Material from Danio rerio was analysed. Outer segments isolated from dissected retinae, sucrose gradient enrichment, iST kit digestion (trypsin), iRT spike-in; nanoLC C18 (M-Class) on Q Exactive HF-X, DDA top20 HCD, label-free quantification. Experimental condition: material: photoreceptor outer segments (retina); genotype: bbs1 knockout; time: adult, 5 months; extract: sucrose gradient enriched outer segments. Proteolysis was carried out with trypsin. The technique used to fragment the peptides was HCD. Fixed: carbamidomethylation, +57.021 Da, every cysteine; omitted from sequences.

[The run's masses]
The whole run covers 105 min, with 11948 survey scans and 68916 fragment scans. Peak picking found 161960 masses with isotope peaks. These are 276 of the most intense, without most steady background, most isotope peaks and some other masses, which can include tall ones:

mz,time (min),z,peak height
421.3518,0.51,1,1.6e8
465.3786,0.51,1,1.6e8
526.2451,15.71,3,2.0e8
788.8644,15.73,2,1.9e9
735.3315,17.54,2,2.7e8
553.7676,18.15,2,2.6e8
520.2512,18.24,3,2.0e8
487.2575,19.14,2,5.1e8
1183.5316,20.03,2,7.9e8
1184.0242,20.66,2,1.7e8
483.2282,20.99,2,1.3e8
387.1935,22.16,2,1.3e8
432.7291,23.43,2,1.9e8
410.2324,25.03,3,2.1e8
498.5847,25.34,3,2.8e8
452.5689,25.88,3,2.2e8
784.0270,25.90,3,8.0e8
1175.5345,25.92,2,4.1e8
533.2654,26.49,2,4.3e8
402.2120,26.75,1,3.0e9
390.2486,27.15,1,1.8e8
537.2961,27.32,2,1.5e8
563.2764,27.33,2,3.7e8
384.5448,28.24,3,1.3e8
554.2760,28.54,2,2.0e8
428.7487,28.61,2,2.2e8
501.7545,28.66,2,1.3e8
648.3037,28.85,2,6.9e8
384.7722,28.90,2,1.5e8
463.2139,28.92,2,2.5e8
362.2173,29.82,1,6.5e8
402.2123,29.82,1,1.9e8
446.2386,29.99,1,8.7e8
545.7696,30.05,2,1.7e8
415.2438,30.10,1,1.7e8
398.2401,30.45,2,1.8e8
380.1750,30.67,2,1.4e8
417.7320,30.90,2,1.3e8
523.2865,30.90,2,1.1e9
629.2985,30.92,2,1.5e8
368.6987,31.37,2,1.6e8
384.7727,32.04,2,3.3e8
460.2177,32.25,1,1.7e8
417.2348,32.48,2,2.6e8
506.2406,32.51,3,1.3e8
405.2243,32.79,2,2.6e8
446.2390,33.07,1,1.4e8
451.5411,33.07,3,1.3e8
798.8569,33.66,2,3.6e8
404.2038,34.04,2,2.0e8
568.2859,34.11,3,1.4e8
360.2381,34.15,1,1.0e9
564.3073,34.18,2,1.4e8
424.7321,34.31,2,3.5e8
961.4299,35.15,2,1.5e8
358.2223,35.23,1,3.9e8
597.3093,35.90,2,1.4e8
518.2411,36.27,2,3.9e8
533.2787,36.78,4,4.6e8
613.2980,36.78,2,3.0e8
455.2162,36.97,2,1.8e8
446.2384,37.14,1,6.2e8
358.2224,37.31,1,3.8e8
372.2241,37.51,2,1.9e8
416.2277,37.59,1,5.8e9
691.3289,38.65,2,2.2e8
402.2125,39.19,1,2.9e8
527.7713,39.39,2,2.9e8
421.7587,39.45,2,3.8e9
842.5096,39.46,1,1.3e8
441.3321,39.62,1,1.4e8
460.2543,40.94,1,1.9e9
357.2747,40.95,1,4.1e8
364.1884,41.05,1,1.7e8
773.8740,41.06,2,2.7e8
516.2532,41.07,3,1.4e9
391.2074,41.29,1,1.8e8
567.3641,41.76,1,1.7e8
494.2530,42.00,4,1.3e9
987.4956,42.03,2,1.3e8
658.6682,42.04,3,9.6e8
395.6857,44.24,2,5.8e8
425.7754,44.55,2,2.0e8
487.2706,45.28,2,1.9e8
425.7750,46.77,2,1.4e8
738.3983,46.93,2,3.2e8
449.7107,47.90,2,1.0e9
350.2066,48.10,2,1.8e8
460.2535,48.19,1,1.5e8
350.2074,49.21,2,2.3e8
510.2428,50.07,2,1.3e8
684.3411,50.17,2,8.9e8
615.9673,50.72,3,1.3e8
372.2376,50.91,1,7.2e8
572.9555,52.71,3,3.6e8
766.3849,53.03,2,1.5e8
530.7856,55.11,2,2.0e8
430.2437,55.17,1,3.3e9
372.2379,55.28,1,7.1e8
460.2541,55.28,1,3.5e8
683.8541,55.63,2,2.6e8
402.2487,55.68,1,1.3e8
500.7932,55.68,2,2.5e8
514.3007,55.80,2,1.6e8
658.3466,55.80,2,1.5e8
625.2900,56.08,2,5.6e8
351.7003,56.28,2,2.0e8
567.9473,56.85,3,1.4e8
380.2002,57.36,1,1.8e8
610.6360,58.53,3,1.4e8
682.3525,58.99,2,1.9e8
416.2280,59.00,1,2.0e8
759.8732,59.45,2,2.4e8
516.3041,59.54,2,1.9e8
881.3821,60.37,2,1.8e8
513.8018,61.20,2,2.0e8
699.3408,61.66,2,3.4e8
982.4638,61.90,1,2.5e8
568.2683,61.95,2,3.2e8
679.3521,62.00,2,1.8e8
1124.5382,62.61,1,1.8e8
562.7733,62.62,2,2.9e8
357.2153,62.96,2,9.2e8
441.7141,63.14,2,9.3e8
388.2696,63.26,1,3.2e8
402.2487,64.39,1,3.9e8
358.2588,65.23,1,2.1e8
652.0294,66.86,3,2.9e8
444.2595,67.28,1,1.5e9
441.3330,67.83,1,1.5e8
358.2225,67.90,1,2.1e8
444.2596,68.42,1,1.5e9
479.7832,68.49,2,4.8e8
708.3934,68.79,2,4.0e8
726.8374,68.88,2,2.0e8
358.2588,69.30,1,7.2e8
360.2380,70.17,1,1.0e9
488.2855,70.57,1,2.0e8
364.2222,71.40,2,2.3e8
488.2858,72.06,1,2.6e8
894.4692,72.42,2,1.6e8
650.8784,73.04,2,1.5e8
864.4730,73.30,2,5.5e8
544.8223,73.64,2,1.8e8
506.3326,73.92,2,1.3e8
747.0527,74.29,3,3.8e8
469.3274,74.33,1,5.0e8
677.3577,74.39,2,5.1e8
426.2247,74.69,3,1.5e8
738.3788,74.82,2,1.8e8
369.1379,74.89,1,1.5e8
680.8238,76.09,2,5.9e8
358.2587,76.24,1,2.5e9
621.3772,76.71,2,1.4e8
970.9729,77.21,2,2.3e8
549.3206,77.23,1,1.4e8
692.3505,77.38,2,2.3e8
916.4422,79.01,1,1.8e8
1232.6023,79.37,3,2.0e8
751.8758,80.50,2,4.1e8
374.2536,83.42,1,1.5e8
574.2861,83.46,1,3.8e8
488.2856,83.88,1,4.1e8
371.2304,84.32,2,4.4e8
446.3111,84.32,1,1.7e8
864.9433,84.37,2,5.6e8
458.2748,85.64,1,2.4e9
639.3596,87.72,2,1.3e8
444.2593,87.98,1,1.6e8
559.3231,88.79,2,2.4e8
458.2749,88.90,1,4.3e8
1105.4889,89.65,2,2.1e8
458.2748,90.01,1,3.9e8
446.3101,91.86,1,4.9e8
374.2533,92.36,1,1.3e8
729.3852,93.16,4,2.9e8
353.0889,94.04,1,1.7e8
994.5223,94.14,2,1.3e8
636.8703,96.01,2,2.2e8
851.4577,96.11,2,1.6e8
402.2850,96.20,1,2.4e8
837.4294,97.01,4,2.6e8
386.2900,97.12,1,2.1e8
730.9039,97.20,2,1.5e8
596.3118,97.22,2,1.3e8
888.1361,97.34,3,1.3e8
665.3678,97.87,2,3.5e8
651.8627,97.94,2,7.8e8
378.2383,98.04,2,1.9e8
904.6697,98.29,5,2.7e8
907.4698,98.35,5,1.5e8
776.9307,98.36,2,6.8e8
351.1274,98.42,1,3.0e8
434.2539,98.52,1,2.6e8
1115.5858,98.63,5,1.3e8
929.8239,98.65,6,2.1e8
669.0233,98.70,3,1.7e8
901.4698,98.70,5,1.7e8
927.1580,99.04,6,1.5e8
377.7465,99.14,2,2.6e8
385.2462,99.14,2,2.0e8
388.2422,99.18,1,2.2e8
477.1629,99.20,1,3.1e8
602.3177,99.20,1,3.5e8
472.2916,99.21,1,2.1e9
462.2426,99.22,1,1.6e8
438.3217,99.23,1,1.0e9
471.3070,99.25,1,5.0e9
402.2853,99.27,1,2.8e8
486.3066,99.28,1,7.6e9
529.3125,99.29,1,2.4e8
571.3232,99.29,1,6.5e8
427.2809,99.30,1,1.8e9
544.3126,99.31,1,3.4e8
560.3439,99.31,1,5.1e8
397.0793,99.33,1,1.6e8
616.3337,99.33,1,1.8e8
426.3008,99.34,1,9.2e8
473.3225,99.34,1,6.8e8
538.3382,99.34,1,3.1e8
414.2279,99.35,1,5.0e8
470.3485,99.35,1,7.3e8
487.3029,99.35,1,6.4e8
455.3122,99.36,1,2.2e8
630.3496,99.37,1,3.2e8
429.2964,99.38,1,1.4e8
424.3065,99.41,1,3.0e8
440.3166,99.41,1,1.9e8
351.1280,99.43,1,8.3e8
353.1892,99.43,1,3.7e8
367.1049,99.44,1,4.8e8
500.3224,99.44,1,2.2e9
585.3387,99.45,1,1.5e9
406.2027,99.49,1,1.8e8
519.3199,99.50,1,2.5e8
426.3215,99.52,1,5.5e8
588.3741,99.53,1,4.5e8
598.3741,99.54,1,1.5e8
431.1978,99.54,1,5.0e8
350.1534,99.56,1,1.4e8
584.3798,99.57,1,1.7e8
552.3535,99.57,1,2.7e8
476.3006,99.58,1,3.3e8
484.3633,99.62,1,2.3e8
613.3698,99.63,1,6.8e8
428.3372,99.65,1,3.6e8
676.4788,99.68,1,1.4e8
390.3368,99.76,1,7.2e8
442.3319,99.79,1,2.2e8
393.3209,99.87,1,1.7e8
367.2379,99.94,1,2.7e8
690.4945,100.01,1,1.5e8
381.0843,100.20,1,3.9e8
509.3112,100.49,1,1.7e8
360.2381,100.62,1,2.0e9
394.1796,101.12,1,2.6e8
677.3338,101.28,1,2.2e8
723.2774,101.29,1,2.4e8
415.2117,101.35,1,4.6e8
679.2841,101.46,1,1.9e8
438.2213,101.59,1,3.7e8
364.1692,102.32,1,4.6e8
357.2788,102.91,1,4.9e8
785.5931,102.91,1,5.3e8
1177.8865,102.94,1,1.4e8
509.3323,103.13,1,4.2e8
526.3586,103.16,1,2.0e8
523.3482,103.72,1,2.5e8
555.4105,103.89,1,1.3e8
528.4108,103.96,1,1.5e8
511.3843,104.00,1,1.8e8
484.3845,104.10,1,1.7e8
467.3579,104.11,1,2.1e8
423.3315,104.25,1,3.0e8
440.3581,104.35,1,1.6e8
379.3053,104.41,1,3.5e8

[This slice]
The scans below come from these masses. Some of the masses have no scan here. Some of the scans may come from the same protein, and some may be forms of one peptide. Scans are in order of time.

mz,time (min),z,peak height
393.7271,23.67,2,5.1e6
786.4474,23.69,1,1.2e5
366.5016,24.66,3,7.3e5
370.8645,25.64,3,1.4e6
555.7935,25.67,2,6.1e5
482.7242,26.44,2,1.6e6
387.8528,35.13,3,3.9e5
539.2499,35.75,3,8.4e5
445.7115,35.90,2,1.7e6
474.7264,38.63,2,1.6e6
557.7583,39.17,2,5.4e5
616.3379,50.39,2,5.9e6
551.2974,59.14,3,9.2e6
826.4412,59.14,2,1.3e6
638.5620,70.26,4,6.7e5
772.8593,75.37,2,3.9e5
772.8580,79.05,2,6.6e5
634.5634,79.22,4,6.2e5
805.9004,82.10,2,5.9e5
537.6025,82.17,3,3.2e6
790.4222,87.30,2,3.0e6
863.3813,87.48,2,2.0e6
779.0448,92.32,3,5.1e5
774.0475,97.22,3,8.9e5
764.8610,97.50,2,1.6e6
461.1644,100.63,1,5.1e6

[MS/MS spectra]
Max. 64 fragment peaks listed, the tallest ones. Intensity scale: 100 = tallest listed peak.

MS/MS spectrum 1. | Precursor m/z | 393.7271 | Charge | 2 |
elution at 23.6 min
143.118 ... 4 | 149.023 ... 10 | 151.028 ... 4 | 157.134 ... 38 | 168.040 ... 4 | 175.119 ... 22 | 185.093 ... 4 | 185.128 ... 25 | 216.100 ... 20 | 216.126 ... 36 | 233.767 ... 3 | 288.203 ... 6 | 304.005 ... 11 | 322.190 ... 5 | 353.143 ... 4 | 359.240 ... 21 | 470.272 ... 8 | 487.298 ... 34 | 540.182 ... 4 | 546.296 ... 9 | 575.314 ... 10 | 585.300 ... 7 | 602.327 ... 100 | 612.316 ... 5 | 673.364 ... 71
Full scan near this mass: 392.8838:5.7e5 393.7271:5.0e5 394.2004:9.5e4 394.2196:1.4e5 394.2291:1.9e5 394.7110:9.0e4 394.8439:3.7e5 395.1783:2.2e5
Likeliest peptide: LADQAIR
Match confidence: 0.99
Source protein: P-type phospholipid transporter (abca4b, F1R045)
Peak identities:
- y1, 175.119
- y2, 288.203
- y3, 359.240
- y4, 487.298
- y5, 602.327
- y6, 673.364
- b2, 185.128
- y4-17, 470.272
- y5-17, 585.300
- a2, 157.134

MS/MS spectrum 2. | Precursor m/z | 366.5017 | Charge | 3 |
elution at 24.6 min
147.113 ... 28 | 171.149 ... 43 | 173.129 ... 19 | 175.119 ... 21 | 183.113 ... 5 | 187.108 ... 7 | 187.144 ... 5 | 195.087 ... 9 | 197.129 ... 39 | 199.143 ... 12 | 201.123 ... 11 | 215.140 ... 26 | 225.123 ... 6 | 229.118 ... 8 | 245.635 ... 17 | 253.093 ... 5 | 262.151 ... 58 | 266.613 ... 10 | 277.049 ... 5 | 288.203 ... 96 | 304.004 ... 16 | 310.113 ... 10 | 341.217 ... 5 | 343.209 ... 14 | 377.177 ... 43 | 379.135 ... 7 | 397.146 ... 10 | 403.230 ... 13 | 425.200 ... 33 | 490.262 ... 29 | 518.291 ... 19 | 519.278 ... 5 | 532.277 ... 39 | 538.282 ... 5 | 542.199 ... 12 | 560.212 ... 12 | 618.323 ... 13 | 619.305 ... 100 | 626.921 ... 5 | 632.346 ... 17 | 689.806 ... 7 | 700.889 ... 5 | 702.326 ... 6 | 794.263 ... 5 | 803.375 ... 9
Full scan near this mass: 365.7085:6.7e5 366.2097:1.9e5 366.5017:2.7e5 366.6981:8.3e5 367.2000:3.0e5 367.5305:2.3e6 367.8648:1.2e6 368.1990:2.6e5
Likeliest peptide: GHDSYIYDK
Match confidence: 0.90
Source protein: P-type phospholipid transporter (abca4b, F1R045)
Peak identities:
- y1, 147.113
- y3, 425.200
- y4, 538.282
- b2, 195.087
- b3, 310.113
- b4, 397.146
- b5, 560.212
- b4-18, 379.135
- b5-18, 542.199

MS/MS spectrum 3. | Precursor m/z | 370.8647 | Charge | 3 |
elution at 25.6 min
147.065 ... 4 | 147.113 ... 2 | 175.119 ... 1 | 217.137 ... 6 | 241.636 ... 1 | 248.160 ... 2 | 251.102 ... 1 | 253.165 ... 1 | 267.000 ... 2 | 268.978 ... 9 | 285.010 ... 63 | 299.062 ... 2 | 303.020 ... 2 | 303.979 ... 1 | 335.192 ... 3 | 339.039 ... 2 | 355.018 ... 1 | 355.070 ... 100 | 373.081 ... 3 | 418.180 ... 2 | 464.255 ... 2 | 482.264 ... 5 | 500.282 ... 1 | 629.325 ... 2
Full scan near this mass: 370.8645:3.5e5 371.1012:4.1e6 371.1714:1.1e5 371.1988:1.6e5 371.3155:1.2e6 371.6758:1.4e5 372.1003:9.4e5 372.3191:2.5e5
Likeliest peptide: LRETEFSTK
Match confidence: 0.90
Source protein: P-type phospholipid transporter (abca4b, F1R045)
Peak identities:
- y1, 147.113
- y2, 248.160
- y3, 335.192
- y4, 482.264
- y4(2+), 241.636
- b4, 500.282
- b5, 629.325
- b2-17, 253.165

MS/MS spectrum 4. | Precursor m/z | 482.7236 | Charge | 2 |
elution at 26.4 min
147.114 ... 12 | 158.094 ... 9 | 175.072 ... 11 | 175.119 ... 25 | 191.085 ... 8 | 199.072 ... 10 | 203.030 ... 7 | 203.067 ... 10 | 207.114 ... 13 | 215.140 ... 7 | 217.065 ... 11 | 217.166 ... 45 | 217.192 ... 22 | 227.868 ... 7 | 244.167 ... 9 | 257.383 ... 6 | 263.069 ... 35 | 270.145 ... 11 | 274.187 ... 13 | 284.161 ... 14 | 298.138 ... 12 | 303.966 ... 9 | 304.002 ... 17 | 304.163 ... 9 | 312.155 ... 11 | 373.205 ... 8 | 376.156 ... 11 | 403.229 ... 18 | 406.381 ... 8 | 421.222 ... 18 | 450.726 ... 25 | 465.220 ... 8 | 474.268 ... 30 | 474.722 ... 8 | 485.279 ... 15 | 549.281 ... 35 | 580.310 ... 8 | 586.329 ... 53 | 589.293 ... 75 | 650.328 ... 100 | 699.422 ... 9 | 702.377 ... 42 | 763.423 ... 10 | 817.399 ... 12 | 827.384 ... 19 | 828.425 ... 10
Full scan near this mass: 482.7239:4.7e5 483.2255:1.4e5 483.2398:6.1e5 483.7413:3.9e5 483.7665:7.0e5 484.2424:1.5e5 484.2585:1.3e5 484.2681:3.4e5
Likeliest peptide: M[Oxidation]DIDAVER
Match confidence: 0.99
Source protein: P-type phospholipid transporter (abca4b, F1R045)
Peak identities:
- y1, 175.119
- y2, 304.163
- y3, 403.229
- y4, 474.268
- y5, 589.293
- y6, 702.377
- y7, 817.399
- b2, 263.069
- b3, 376.156
- y1-17, 158.094
- b2-64, 199.072
- b3-64, 312.155
- prec-64(2+), 450.726

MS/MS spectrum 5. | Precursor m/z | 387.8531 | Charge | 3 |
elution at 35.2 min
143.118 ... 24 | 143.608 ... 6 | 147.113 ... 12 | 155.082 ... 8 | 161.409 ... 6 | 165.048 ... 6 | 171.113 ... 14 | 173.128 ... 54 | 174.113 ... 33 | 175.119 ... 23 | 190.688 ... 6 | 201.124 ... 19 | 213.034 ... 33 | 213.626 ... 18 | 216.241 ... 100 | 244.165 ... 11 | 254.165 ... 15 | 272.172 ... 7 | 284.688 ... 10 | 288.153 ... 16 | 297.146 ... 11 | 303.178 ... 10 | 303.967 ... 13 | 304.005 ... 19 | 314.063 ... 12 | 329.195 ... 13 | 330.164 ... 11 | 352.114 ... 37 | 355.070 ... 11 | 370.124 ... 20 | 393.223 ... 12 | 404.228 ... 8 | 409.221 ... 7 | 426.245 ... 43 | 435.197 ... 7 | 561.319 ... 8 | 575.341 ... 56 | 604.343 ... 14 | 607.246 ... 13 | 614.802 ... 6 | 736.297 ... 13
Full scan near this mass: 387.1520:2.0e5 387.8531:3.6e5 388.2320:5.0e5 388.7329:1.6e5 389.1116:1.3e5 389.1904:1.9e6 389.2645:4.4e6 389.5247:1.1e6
Likeliest peptide: DRYWDPGPR
Match confidence: 0.99
Source protein: P-type phospholipid transporter (abca4b, F1R045)
Peak identities:
- y1, 175.119
- y2, 272.172
- y3, 329.195
- y4, 426.245
- y4(2+), 213.626
- b3, 435.197
- b5, 736.297
- y4-17, 409.221

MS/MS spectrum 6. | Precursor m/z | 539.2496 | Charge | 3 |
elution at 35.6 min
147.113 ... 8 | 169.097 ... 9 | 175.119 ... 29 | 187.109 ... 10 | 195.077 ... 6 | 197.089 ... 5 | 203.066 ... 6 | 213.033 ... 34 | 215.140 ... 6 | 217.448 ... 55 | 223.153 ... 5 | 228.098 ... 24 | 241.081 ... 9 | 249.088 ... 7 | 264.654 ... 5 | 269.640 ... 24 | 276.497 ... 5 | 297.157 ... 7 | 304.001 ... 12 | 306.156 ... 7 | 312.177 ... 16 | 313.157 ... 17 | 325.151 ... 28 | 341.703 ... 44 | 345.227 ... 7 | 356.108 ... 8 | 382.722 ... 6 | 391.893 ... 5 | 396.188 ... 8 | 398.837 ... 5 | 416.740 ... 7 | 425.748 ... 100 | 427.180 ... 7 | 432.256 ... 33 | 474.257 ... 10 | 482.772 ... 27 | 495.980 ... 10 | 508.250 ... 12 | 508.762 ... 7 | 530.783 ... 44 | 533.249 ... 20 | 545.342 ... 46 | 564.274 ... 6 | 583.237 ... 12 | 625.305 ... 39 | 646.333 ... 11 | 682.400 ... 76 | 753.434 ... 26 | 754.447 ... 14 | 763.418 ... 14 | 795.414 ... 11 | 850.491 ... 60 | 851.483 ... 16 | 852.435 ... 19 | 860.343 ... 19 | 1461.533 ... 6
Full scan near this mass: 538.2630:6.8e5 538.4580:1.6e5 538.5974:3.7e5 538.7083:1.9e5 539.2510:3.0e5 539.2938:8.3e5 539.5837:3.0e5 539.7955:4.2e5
Likeliest peptide: QEDVEYGGLSPEHR
Match confidence: 0.99
Source protein: P-type phospholipid transporter (abca4b, F1R045)
Peak identities:
- y1, 175.119
- y2, 312.177
- y4(2+), 269.640
- y5, 625.305
- y5(2+), 313.157
- y7, 795.414
- y8, 852.435
- y9(2+), 508.250
- b2-17, 241.081
- b3-17, 356.108
- b5-18, 583.237
- b8-18, 860.343
- prec-18(3+), 533.249

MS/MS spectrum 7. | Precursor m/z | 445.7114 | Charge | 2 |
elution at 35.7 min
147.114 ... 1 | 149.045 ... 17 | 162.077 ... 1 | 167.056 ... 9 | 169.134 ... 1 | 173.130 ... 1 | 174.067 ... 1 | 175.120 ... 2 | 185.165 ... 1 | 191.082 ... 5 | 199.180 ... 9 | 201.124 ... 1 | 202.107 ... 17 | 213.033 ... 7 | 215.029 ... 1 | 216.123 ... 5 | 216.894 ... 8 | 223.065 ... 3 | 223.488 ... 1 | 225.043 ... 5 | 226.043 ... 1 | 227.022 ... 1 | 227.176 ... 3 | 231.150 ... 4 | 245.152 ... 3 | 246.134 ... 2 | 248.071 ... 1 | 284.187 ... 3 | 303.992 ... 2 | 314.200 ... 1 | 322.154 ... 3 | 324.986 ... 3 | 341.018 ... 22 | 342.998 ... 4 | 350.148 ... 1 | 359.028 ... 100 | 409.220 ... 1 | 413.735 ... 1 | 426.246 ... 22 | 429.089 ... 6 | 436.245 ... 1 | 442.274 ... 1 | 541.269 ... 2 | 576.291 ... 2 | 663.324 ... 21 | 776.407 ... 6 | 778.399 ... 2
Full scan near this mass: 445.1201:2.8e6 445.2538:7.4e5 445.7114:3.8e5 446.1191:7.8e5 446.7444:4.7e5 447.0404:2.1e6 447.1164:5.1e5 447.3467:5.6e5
Likeliest peptide: YWDPGPR
Match confidence: 0.85
Source protein: P-type phospholipid transporter (abca4b, F1R045)
Peak identities:
- y1, 175.120
- y4, 426.246
- y5, 541.269
- b2, 350.148
- y4-17, 409.220
- a2, 322.154

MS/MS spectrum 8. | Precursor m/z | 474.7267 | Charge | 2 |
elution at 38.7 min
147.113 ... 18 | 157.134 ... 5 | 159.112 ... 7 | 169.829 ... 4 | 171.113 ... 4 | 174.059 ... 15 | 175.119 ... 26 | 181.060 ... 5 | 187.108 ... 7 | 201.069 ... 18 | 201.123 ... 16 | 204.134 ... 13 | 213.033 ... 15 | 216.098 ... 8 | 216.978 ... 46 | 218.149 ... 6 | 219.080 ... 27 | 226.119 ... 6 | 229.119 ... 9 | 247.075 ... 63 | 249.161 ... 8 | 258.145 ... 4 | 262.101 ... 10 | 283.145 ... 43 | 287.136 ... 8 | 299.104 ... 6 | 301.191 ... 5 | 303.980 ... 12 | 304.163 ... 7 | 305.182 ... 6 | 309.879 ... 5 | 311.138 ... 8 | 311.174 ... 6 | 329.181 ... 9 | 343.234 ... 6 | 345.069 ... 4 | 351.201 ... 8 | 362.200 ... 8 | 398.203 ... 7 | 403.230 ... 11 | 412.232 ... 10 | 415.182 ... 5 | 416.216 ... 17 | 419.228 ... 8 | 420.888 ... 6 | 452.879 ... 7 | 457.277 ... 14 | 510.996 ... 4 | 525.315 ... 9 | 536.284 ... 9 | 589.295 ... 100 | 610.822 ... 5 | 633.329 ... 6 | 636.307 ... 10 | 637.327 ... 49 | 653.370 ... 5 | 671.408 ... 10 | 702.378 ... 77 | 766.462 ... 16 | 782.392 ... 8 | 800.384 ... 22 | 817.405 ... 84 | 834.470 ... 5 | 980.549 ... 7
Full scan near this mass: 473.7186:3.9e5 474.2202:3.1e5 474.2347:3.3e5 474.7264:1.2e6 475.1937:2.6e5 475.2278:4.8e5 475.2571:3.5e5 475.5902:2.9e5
Relative to scan 4, this peptide measures about 15.99 Da lighter. The peaks in common include scan 4's y1, y2, y3, y5, y6 and y7. Shifted by that mass: that scan's b2 to 247.075.
Likeliest peptide: MDIDAVER
Match confidence: 0.99
Source protein: P-type phospholipid transporter (abca4b, F1R045)
Peak identities:
- y1, 175.119
- y2, 304.163
- y3, 403.230
- y5, 589.295
- y6, 702.378
- y7, 817.405
- b2, 247.075
- y2-17, 287.136
- y7-17, 800.384
- a2, 219.080
- int(AV), 171.113
- int(DI-28), 201.123
- int(DI), 229.119
- int(DIDA), 415.182
Further peaks fit a co-eluting peptide: VSQEDVLQLHQK [z=3] - y1 147.113, b2 187.108, y3 412.232, y4 525.315, y5 653.370, y6 766.462, y8 980.549

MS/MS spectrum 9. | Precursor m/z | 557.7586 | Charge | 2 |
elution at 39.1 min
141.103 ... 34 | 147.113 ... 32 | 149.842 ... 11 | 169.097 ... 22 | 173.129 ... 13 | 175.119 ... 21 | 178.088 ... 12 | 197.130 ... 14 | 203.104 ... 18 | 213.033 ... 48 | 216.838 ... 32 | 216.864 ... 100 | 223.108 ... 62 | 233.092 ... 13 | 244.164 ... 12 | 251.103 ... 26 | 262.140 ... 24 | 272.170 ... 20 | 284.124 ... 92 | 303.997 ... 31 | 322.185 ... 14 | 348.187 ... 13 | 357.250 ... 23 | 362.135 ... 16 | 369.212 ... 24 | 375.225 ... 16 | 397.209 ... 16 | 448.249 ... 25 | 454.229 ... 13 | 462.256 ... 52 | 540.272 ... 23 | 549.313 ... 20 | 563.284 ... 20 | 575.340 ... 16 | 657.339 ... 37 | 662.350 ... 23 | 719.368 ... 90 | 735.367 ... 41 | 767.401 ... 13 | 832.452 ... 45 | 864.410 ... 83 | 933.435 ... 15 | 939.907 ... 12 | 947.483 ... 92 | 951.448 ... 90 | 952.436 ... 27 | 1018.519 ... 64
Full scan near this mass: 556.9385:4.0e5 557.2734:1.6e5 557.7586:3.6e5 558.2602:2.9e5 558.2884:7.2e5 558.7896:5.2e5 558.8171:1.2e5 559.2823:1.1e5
Likeliest peptide: YSECISLDK
Match confidence: 0.99
Source protein: P-type phospholipid transporter (abca4b, F1R045)
Peak identities:
- y1, 147.113
- y2, 262.140
- y3, 375.225
- y4, 462.256
- y5, 575.340
- y6, 735.367
- y7, 864.410
- y8, 951.448
- b2, 251.103
- y8-18, 933.435
- b2-18, 233.092
- b3-18, 362.135
- a2, 223.108

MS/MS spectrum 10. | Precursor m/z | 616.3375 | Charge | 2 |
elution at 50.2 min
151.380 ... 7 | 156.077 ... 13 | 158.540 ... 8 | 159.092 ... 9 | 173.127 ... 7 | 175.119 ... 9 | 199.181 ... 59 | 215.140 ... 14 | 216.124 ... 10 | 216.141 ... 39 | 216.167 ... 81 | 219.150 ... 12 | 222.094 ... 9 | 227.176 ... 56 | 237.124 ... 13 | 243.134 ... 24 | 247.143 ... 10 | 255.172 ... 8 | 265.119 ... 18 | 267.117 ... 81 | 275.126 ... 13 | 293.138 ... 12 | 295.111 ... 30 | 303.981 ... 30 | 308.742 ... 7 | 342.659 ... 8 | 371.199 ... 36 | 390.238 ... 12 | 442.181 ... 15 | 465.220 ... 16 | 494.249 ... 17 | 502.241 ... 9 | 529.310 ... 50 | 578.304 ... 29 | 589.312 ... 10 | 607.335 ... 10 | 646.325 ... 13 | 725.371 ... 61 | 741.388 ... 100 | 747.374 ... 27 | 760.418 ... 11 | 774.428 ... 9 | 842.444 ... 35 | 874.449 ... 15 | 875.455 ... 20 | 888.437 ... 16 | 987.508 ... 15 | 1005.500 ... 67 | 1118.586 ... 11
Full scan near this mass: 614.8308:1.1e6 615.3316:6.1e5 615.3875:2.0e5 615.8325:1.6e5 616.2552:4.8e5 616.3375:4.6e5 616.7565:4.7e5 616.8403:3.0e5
Likeliest peptide: ILYTPDSPAVR
Match confidence: 0.99
Source protein: P-type phospholipid transporter (abca4b, F1R045)
Peak identities:
- y1, 175.119
- y5, 529.310
- y7, 741.388
- y7(2+), 371.199
- y8, 842.444
- y9, 1005.500
- y10, 1118.586
- b2, 227.176
- b3, 390.238
- y9-18(2+), 494.249
- a2, 199.181
- prec-18(2+), 607.335

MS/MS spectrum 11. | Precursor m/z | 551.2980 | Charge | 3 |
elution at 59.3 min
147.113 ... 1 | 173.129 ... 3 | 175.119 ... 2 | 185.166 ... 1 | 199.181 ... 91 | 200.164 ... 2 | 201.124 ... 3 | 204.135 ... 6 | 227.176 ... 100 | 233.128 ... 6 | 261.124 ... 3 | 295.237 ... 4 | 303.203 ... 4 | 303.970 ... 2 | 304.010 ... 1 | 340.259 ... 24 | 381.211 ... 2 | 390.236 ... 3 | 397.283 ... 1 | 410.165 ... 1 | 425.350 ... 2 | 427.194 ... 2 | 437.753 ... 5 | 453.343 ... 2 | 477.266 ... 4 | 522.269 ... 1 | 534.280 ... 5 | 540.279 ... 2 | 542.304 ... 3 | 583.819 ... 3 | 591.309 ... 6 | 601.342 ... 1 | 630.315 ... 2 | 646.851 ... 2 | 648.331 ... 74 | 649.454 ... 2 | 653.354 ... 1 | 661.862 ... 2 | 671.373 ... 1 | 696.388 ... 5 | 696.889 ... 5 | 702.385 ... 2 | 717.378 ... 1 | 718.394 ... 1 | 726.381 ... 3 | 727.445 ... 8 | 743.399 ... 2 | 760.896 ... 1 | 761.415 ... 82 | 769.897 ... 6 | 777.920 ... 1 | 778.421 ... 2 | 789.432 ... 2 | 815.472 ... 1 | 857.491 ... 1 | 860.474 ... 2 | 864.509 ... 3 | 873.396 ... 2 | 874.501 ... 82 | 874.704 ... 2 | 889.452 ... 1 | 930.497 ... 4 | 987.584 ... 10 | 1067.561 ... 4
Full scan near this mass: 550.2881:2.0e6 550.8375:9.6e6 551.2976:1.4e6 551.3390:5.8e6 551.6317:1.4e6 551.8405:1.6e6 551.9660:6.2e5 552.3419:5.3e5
Likeliest peptide: LSEGVVHDLTNAQIR
Match confidence: 0.90
Source protein: P-type phospholipid transporter (abca4b, F1R045)
Peak identities:
- y1, 175.119
- y5, 601.342
- y6, 702.385
- y7, 815.472
- y8, 930.497
- y9, 1067.561
- y9(2+), 534.280
- y10(2+), 583.819
- y12(2+), 661.862
- y13(2+), 726.381
- y14(2+), 769.897
- b2, 201.124
- y12-17(2+), 653.354
- y13-18(2+), 717.378
- y14-18(2+), 760.896
- a2, 173.129

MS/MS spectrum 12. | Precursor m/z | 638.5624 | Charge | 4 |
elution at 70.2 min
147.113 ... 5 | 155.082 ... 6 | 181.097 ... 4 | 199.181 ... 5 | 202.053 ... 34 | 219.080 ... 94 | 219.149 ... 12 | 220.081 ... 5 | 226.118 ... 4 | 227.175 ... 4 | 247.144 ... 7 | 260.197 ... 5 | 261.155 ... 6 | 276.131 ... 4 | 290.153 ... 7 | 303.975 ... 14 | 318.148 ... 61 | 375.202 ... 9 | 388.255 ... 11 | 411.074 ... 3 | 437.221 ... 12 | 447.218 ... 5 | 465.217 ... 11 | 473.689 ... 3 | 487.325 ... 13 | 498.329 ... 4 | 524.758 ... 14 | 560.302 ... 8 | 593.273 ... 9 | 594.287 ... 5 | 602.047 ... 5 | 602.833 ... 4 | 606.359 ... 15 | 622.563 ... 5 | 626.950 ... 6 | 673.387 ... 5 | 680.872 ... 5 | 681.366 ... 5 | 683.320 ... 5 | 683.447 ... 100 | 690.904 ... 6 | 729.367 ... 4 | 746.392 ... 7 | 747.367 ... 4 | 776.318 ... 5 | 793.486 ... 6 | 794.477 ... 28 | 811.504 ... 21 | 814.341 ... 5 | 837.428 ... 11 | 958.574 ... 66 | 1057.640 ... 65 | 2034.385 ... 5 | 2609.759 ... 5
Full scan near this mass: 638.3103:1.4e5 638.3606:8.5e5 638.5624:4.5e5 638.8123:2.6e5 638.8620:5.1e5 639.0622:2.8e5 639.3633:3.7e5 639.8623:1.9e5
Likeliest peptide: FVGHM[Oxidation]DENLMTHQALHLLGENK with an M+1 precursor
Match confidence: 0.90
Source protein: P-type phospholipid transporter (abca4b, F1R045)
Peak identities:
- y1, 147.113
- y2, 261.155
- y4, 447.218
- y5, 560.302
- y6, 673.387
- y12(2+), 680.872
- y13(2+), 746.392
- b2, 247.144
- b8(2+), 473.689
- a2, 219.149

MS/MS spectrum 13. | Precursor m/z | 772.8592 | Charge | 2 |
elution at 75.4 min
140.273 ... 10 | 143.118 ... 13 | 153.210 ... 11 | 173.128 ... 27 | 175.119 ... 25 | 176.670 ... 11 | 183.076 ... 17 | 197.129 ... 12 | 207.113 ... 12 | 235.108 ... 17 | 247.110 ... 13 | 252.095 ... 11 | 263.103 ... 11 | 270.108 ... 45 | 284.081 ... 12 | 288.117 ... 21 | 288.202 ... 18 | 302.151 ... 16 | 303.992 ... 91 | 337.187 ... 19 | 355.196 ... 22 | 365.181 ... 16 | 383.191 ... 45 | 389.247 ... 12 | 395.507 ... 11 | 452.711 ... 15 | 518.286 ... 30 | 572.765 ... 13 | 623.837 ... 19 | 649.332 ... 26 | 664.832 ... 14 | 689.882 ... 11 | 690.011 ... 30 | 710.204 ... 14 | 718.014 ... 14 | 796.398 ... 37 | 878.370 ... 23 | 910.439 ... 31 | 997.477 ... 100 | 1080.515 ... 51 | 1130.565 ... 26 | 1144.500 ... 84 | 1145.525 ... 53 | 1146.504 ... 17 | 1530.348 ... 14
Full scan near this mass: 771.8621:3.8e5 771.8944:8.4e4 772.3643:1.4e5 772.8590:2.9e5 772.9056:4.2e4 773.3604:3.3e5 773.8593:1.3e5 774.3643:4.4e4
Likeliest peptide: EASIM[Oxidation]SNFMETLR
Match confidence: 0.99
Source protein: P-type phospholipid transporter (abca4b, F1R045)
Peak identities:
- y1, 175.119
- y2, 288.202
- y3, 389.247
- y4, 518.286
- y5, 649.332
- y6, 796.398
- y7, 910.439
- y8, 997.477
- y9, 1144.500
- y9(2+), 572.765
- b3, 288.117
- y9-64, 1080.515
- b2-18, 183.076
- b3-18, 270.108
- b4-18, 383.191
- b8-18, 878.370

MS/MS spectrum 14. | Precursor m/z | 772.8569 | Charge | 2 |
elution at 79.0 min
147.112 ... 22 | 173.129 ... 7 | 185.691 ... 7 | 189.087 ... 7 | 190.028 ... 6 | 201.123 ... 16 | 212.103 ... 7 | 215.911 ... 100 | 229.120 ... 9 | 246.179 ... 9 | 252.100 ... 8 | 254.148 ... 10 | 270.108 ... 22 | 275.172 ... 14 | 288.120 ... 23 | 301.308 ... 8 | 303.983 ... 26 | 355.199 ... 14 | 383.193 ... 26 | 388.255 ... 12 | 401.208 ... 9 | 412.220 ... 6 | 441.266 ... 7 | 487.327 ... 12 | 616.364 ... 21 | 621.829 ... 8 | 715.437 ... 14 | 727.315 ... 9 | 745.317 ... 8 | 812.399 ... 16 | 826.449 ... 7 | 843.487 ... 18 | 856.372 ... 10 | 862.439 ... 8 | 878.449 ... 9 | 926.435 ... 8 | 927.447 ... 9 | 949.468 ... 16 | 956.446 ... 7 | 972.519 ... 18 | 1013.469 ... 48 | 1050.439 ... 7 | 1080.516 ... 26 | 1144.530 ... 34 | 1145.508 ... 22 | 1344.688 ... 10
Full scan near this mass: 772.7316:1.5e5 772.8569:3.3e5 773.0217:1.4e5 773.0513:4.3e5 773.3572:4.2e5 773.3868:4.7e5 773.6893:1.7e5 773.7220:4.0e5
Likeliest peptide: EASIMSNFM[Oxidation]ETLR
Match confidence: 0.90
Source protein: P-type phospholipid transporter (abca4b, F1R045)
Peak identities:
- y6, 812.399
- y7, 926.435
- y8, 1013.469
- y9, 1144.530
- b3, 288.120
- b4, 401.208
- y7-64, 862.439
- y9-64, 1080.516
- b3-18, 270.108
- b4-18, 383.193
Further peaks fit a co-eluting peptide: ESALTNEEVGSDLEQVEVLQK [z=3] - y1 147.112, y2 275.172, y3 388.255, y4 487.327, y5 616.364, y6 715.437

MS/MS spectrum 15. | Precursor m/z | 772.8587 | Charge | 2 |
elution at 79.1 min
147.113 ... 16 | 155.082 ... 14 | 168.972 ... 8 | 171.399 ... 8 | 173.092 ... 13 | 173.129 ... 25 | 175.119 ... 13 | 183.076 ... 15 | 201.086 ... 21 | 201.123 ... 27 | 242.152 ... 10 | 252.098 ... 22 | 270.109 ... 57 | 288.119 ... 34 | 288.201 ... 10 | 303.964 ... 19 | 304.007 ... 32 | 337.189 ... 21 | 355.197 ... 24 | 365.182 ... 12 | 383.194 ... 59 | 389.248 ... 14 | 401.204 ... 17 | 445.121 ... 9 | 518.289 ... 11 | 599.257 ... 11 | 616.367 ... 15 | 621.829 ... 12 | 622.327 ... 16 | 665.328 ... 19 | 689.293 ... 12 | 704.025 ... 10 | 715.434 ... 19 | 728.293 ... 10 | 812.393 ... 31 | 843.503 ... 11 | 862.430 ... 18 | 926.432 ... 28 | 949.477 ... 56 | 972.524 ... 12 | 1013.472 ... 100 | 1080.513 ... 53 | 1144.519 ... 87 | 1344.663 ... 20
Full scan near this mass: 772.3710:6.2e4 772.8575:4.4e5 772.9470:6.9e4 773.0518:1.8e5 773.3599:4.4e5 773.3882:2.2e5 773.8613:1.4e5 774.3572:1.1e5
Same precursor as scan 13, but 4 min later. A modification may sit on another residue here, which would move the fragments between the two sites. The peaks in common include scan 13's b3, y1, y2, y3, y4 and y9.
Likeliest peptide: EASIMSNFM[Oxidation]ETLR
Match confidence: 0.99
Source protein: P-type phospholipid transporter (abca4b, F1R045)
Peak identities:
- y1, 175.119
- y2, 288.201
- y3, 389.248
- y4, 518.289
- y5, 665.328
- y6, 812.393
- y7, 926.432
- y8, 1013.472
- y9, 1144.519
- b2, 201.086
- b3, 288.119
- b4, 401.204
- y8-64, 949.477
- y9-64, 1080.513
- b2-18, 183.076
- b3-18, 270.109
- b4-18, 383.194
- a2, 173.092
- int(SI-28), 173.129
- int(SI), 201.123

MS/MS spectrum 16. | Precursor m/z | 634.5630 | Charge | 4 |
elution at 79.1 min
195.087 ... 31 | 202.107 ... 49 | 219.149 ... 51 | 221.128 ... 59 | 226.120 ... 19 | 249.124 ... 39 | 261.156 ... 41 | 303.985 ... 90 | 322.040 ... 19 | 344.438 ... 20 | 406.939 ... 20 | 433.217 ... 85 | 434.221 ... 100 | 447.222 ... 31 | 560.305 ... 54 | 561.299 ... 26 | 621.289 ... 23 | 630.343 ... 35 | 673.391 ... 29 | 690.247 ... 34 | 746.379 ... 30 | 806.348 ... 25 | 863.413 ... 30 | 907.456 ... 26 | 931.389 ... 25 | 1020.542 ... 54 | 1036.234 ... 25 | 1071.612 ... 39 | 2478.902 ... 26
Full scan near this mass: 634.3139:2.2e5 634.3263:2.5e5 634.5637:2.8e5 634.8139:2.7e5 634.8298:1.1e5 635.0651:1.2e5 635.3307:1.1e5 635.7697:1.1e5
Likeliest peptide: FVGHMDENLMTHQALHLLGENK with an M+1 precursor
Match confidence: 0.90
Source protein: P-type phospholipid transporter (abca4b, F1R045)
Peak identities:
- y2, 261.156
- y4, 447.222
- y5, 560.305
- y6, 673.391
- y11(2+), 630.343
- y13(2+), 746.379
- b14(2+), 806.348
- b16(3+), 621.289
- a2, 219.149

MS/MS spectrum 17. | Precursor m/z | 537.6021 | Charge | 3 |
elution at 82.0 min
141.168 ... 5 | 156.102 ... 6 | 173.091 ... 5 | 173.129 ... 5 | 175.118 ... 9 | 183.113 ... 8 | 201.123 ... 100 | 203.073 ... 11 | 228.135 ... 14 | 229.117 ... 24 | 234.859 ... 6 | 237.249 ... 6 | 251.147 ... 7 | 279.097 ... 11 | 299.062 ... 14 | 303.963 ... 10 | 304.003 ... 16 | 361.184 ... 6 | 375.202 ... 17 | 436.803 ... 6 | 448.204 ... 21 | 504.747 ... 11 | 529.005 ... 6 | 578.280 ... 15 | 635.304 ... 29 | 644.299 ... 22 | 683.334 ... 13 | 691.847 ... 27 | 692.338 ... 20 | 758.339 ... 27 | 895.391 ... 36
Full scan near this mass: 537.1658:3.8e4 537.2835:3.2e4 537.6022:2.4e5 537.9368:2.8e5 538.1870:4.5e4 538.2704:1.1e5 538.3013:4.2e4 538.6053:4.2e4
Likeliest peptide: DILNFLHNGPEGER
Match confidence: 0.99
Source protein: P-type phospholipid transporter (abca4b, F1R045)
Peak identities:
- y1, 175.118
- y3, 361.184
- y6, 644.299
- y7, 758.339
- y8, 895.391
- y8(2+), 448.204
- y9(2+), 504.747
- y10(2+), 578.280
- y11(2+), 635.304
- y12(2+), 691.847
- b2, 229.117
- y12-17(2+), 683.334
- a2, 201.123
- int(LN), 228.135
- int(LNF), 375.202

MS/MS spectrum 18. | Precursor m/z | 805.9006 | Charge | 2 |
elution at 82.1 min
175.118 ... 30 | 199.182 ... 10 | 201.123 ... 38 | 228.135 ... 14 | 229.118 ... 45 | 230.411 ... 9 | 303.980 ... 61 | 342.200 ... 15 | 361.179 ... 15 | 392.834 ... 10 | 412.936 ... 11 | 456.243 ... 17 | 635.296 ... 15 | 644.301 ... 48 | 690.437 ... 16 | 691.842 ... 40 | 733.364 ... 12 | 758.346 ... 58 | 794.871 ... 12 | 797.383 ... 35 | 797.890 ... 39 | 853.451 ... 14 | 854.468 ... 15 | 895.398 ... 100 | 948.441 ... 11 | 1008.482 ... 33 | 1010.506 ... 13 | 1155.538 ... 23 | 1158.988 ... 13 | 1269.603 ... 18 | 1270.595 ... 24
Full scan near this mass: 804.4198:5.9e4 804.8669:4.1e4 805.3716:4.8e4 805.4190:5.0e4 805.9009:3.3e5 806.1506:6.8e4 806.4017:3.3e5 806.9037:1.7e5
The same neutral mass as scan 17, in a different charge state and at about the same time. Recurring here: scan 17's b2, y1, y3, y6, y7, y8, y11(2+) and y12(2+).
Likeliest peptide: DILNFLHNGPEGER
Match confidence: 0.99
Source protein: P-type phospholipid transporter (abca4b, F1R045)
Peak identities:
- y1, 175.118
- y3, 361.179
- y6, 644.301
- y7, 758.346
- y8, 895.398
- y9, 1008.482
- y10, 1155.538
- y11, 1269.603
- y11(2+), 635.296
- y12(2+), 691.842
- b2, 229.118
- b3, 342.200
- b4, 456.243
- b7, 853.451
- a2, 201.123
- prec-17(2+), 797.383
- int(LN), 228.135
- prec-17(2+) M+1, 797.890

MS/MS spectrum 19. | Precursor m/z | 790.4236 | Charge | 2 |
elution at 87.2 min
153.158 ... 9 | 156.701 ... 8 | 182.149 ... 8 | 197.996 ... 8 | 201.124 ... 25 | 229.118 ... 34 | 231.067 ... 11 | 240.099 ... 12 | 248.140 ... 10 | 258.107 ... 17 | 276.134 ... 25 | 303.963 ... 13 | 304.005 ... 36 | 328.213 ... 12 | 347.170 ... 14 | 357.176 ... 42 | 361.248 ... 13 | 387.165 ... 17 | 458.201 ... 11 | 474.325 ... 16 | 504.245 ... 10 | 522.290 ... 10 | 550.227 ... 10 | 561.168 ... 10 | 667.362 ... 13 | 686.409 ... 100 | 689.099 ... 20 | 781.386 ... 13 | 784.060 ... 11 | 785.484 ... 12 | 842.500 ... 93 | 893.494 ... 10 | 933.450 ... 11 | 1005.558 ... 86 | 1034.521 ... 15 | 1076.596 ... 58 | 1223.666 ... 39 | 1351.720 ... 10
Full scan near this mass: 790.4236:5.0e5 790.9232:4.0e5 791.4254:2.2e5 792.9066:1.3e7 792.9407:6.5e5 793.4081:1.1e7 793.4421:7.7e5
Likeliest peptide: VEQFAYGVPDLTLK
Match confidence: 0.99
Source protein: P-type phospholipid transporter (abca4b, F1R045)
Peak identities:
- y3, 361.248
- y4, 474.325
- y6, 686.409
- y7, 785.484
- y8, 842.500
- y9, 1005.558
- y10, 1076.596
- y11, 1223.666
- y12, 1351.720
- b2, 229.118
- b3, 357.176
- b4, 504.245
- y12-18(2+), 667.362
- a2, 201.124
- int(EQ-18), 240.099
- int(QF-28), 248.140
- int(EQ), 258.107
- int(QF), 276.134
- int(QFA), 347.170

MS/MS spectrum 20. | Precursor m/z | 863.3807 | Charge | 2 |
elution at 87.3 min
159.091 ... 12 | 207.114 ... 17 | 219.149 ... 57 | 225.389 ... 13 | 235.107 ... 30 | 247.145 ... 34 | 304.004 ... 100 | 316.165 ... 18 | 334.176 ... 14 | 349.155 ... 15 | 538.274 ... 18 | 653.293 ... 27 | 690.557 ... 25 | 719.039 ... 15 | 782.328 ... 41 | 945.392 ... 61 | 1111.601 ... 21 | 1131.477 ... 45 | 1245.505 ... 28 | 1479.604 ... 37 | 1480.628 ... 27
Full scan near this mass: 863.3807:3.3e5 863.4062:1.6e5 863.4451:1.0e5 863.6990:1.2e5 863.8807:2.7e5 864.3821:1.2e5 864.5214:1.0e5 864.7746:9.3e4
Likeliest peptide: VFSFNWYEDNNYK
Match confidence: 0.99
Source protein: P-type phospholipid transporter (abca4b, F1R045)
Peak identities:
- y5, 653.293
- y6, 782.328
- y7, 945.392
- y8, 1131.477
- y9, 1245.505
- y11, 1479.604
- b2, 247.145
- b3, 334.176
- b3-18, 316.165
- a2, 219.149
- int(FS-28), 207.114
- int(FS), 235.107
- imm. W, 159.091

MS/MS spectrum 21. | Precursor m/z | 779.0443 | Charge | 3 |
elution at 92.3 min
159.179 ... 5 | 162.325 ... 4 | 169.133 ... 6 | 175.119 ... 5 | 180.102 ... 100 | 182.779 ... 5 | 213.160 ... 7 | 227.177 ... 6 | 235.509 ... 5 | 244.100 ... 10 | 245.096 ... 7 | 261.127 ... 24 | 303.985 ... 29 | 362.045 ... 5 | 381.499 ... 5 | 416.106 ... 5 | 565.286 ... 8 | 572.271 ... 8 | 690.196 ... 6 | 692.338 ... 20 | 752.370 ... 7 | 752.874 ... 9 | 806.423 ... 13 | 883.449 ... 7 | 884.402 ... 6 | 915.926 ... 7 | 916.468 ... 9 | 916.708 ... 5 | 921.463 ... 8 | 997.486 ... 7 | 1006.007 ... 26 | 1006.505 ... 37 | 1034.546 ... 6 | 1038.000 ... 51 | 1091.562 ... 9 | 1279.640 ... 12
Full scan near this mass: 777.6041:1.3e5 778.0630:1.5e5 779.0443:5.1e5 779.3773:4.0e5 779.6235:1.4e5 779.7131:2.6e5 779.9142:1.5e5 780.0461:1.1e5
Likeliest peptide: LM[Oxidation]PM[Oxidation]VLDSHSTGIDLQFWGR
Match confidence: 0.99
Source protein: P-type phospholipid transporter (abca4b, F1R045)
Peak identities:
- y1, 175.119
- y4, 565.286
- y6, 806.423
- y7, 921.463
- y8, 1034.546
- y9, 1091.562
- y11, 1279.640
- y13(2+), 752.370
- y18(2+), 1038.000
- y18(3+), 692.338
- b2, 261.127
- b10(2+), 572.271
- y18-64(2+), 1006.007
- y13(2+) M+1, 752.874
- y18-64(2+) M+1, 1006.505

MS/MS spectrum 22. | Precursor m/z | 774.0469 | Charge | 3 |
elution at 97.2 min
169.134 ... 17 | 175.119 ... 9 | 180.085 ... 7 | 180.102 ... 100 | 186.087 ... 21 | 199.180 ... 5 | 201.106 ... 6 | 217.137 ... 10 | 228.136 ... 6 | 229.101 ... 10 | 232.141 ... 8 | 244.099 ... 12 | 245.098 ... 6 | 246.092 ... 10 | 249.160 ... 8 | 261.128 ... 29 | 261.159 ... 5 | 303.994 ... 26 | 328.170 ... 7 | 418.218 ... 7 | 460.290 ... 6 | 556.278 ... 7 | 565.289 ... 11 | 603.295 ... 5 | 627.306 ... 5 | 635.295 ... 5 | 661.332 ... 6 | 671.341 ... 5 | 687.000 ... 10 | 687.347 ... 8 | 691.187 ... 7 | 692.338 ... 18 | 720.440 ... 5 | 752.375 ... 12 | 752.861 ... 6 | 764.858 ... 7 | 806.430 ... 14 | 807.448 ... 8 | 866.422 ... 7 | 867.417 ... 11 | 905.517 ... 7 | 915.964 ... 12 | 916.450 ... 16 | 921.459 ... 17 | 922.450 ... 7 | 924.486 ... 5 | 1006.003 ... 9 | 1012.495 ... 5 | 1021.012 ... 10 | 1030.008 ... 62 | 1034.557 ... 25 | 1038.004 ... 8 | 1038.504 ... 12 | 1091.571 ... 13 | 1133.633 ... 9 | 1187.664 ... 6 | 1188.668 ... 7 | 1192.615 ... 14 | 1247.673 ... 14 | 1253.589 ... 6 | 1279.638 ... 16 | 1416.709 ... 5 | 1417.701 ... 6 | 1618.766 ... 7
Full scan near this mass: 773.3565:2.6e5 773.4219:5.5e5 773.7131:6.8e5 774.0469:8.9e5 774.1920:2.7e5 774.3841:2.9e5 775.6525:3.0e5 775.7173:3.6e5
Likeliest peptide: LM[Oxidation]PMVLDSHSTGIDLQFWGR with an M+1 precursor
Match confidence: 0.99
Source protein: P-type phospholipid transporter (abca4b, F1R045)
Peak identities:
- y1, 175.119
- y2, 232.141
- y3, 418.218
- y4, 565.289
- y6, 806.430
- y7, 921.459
- y8, 1034.557
- y9, 1091.571
- y10, 1192.615
- y11, 1279.638
- y12, 1416.709
- y13(2+), 752.375
- y14, 1618.766
- y15(2+), 866.422
- y16(2+), 915.964
- y18(2+), 1030.008
- b2, 261.128
- y18-18(2+), 1021.012
- int(PMV), 328.170
- int(PMVLD), 556.278
- y12 M+1, 1417.701

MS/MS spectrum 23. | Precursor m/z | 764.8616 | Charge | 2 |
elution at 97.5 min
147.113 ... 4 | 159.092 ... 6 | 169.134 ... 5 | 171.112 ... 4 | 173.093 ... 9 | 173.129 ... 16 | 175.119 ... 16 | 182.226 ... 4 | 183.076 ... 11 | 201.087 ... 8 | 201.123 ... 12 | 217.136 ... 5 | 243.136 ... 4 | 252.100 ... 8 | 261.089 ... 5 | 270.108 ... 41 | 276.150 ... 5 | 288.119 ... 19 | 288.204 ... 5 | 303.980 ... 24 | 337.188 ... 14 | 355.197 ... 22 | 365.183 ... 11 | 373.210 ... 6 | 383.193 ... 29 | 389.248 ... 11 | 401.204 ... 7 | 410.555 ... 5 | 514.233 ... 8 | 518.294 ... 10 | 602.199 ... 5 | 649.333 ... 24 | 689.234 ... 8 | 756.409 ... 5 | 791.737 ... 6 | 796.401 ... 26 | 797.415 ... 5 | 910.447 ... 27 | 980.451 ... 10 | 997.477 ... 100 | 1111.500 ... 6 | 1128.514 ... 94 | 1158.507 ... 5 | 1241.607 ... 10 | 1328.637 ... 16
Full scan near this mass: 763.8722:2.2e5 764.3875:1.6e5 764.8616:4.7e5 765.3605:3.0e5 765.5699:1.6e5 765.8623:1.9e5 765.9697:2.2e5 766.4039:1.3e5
Compared with scan 14, this peptide measures about 15.99 Da lighter. Shared peaks include scan 14's b3 and b4. Shifted by that mass: that scan's y6 to 796.401, y7 to 910.447, y8 to 997.477, y9 to 1128.514.
Likeliest peptide: EASIMSNFMETLR
Match confidence: 0.99
Source protein: P-type phospholipid transporter (abca4b, F1R045)
Peak identities:
- y1, 175.119
- y2, 288.204
- y3, 389.248
- y4, 518.294
- y5, 649.333
- y6, 796.401
- y7, 910.447
- y8, 997.477
- y9, 1128.514
- y10, 1241.607
- y11, 1328.637
- b2, 201.087
- b3, 288.119
- b4, 401.204
- y8-17, 980.451
- y9-17, 1111.500
- b2-18, 183.076
- b3-18, 270.108
- b4-18, 383.193
- b5-18, 514.233
- a2, 173.093
- a4, 373.210
- int(SI-28), 173.129
- int(SI), 201.123
- int(ME), 261.089

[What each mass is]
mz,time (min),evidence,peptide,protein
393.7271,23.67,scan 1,LADQAIR,abca4b
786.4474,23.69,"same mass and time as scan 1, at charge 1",LADQAIR,abca4b
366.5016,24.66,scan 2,GHDSYIYDK,abca4b
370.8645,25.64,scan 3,LRETEFSTK,abca4b
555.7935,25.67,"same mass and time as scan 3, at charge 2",LRETEFSTK,abca4b
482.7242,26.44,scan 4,M[Oxidation]DIDAVER,abca4b
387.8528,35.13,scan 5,DRYWDPGPR,abca4b
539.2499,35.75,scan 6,QEDVEYGGLSPEHR,abca4b
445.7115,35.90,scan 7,YWDPGPR,abca4b
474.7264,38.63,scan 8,MDIDAVER,abca4b
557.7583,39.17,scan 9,YSECISLDK,abca4b
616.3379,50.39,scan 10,ILYTPDSPAVR,abca4b
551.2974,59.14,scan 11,LSEGVVHDLTNAQIR,abca4b
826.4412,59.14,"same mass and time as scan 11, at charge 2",LSEGVVHDLTNAQIR,abca4b
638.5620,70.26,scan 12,FVGHM[Oxidation]DENLMTHQALHLLGENK with an M+1 precursor,abca4b
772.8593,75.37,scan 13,EASIM[Oxidation]SNFMETLR,abca4b
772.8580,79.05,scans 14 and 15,EASIMSNFM[Oxidation]ETLR,abca4b
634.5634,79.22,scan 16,FVGHMDENLMTHQALHLLGENK with an M+1 precursor,abca4b
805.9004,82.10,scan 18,DILNFLHNGPEGER,abca4b
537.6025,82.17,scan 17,DILNFLHNGPEGER,abca4b
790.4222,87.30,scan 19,VEQFAYGVPDLTLK,abca4b
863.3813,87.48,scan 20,VFSFNWYEDNNYK,abca4b
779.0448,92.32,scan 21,LM[Oxidation]PM[Oxidation]VLDSHSTGIDLQFWGR,abca4b
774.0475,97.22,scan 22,LM[Oxidation]PMVLDSHSTGIDLQFWGR with an M+1 precursor,abca4b
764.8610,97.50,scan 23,EASIMSNFMETLR,abca4b
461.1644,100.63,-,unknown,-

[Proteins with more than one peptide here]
- Scans 1, 2, 3, 4, 5, 6, 7, 8, 9, 10, 11, 12, 13, 14, 15, 16, 17, 18, 19, 20, 21, 22 and 23: 16 peptides of P-type phospholipid transporter (abca4b, F1R045). These scans cover residues 128-140, 173-201, 256-275, 334-346, 356-364, 398-408, 468-490, 505-511, 516-546, 573-580, 586-594 and 905-918 of its 2327 residues.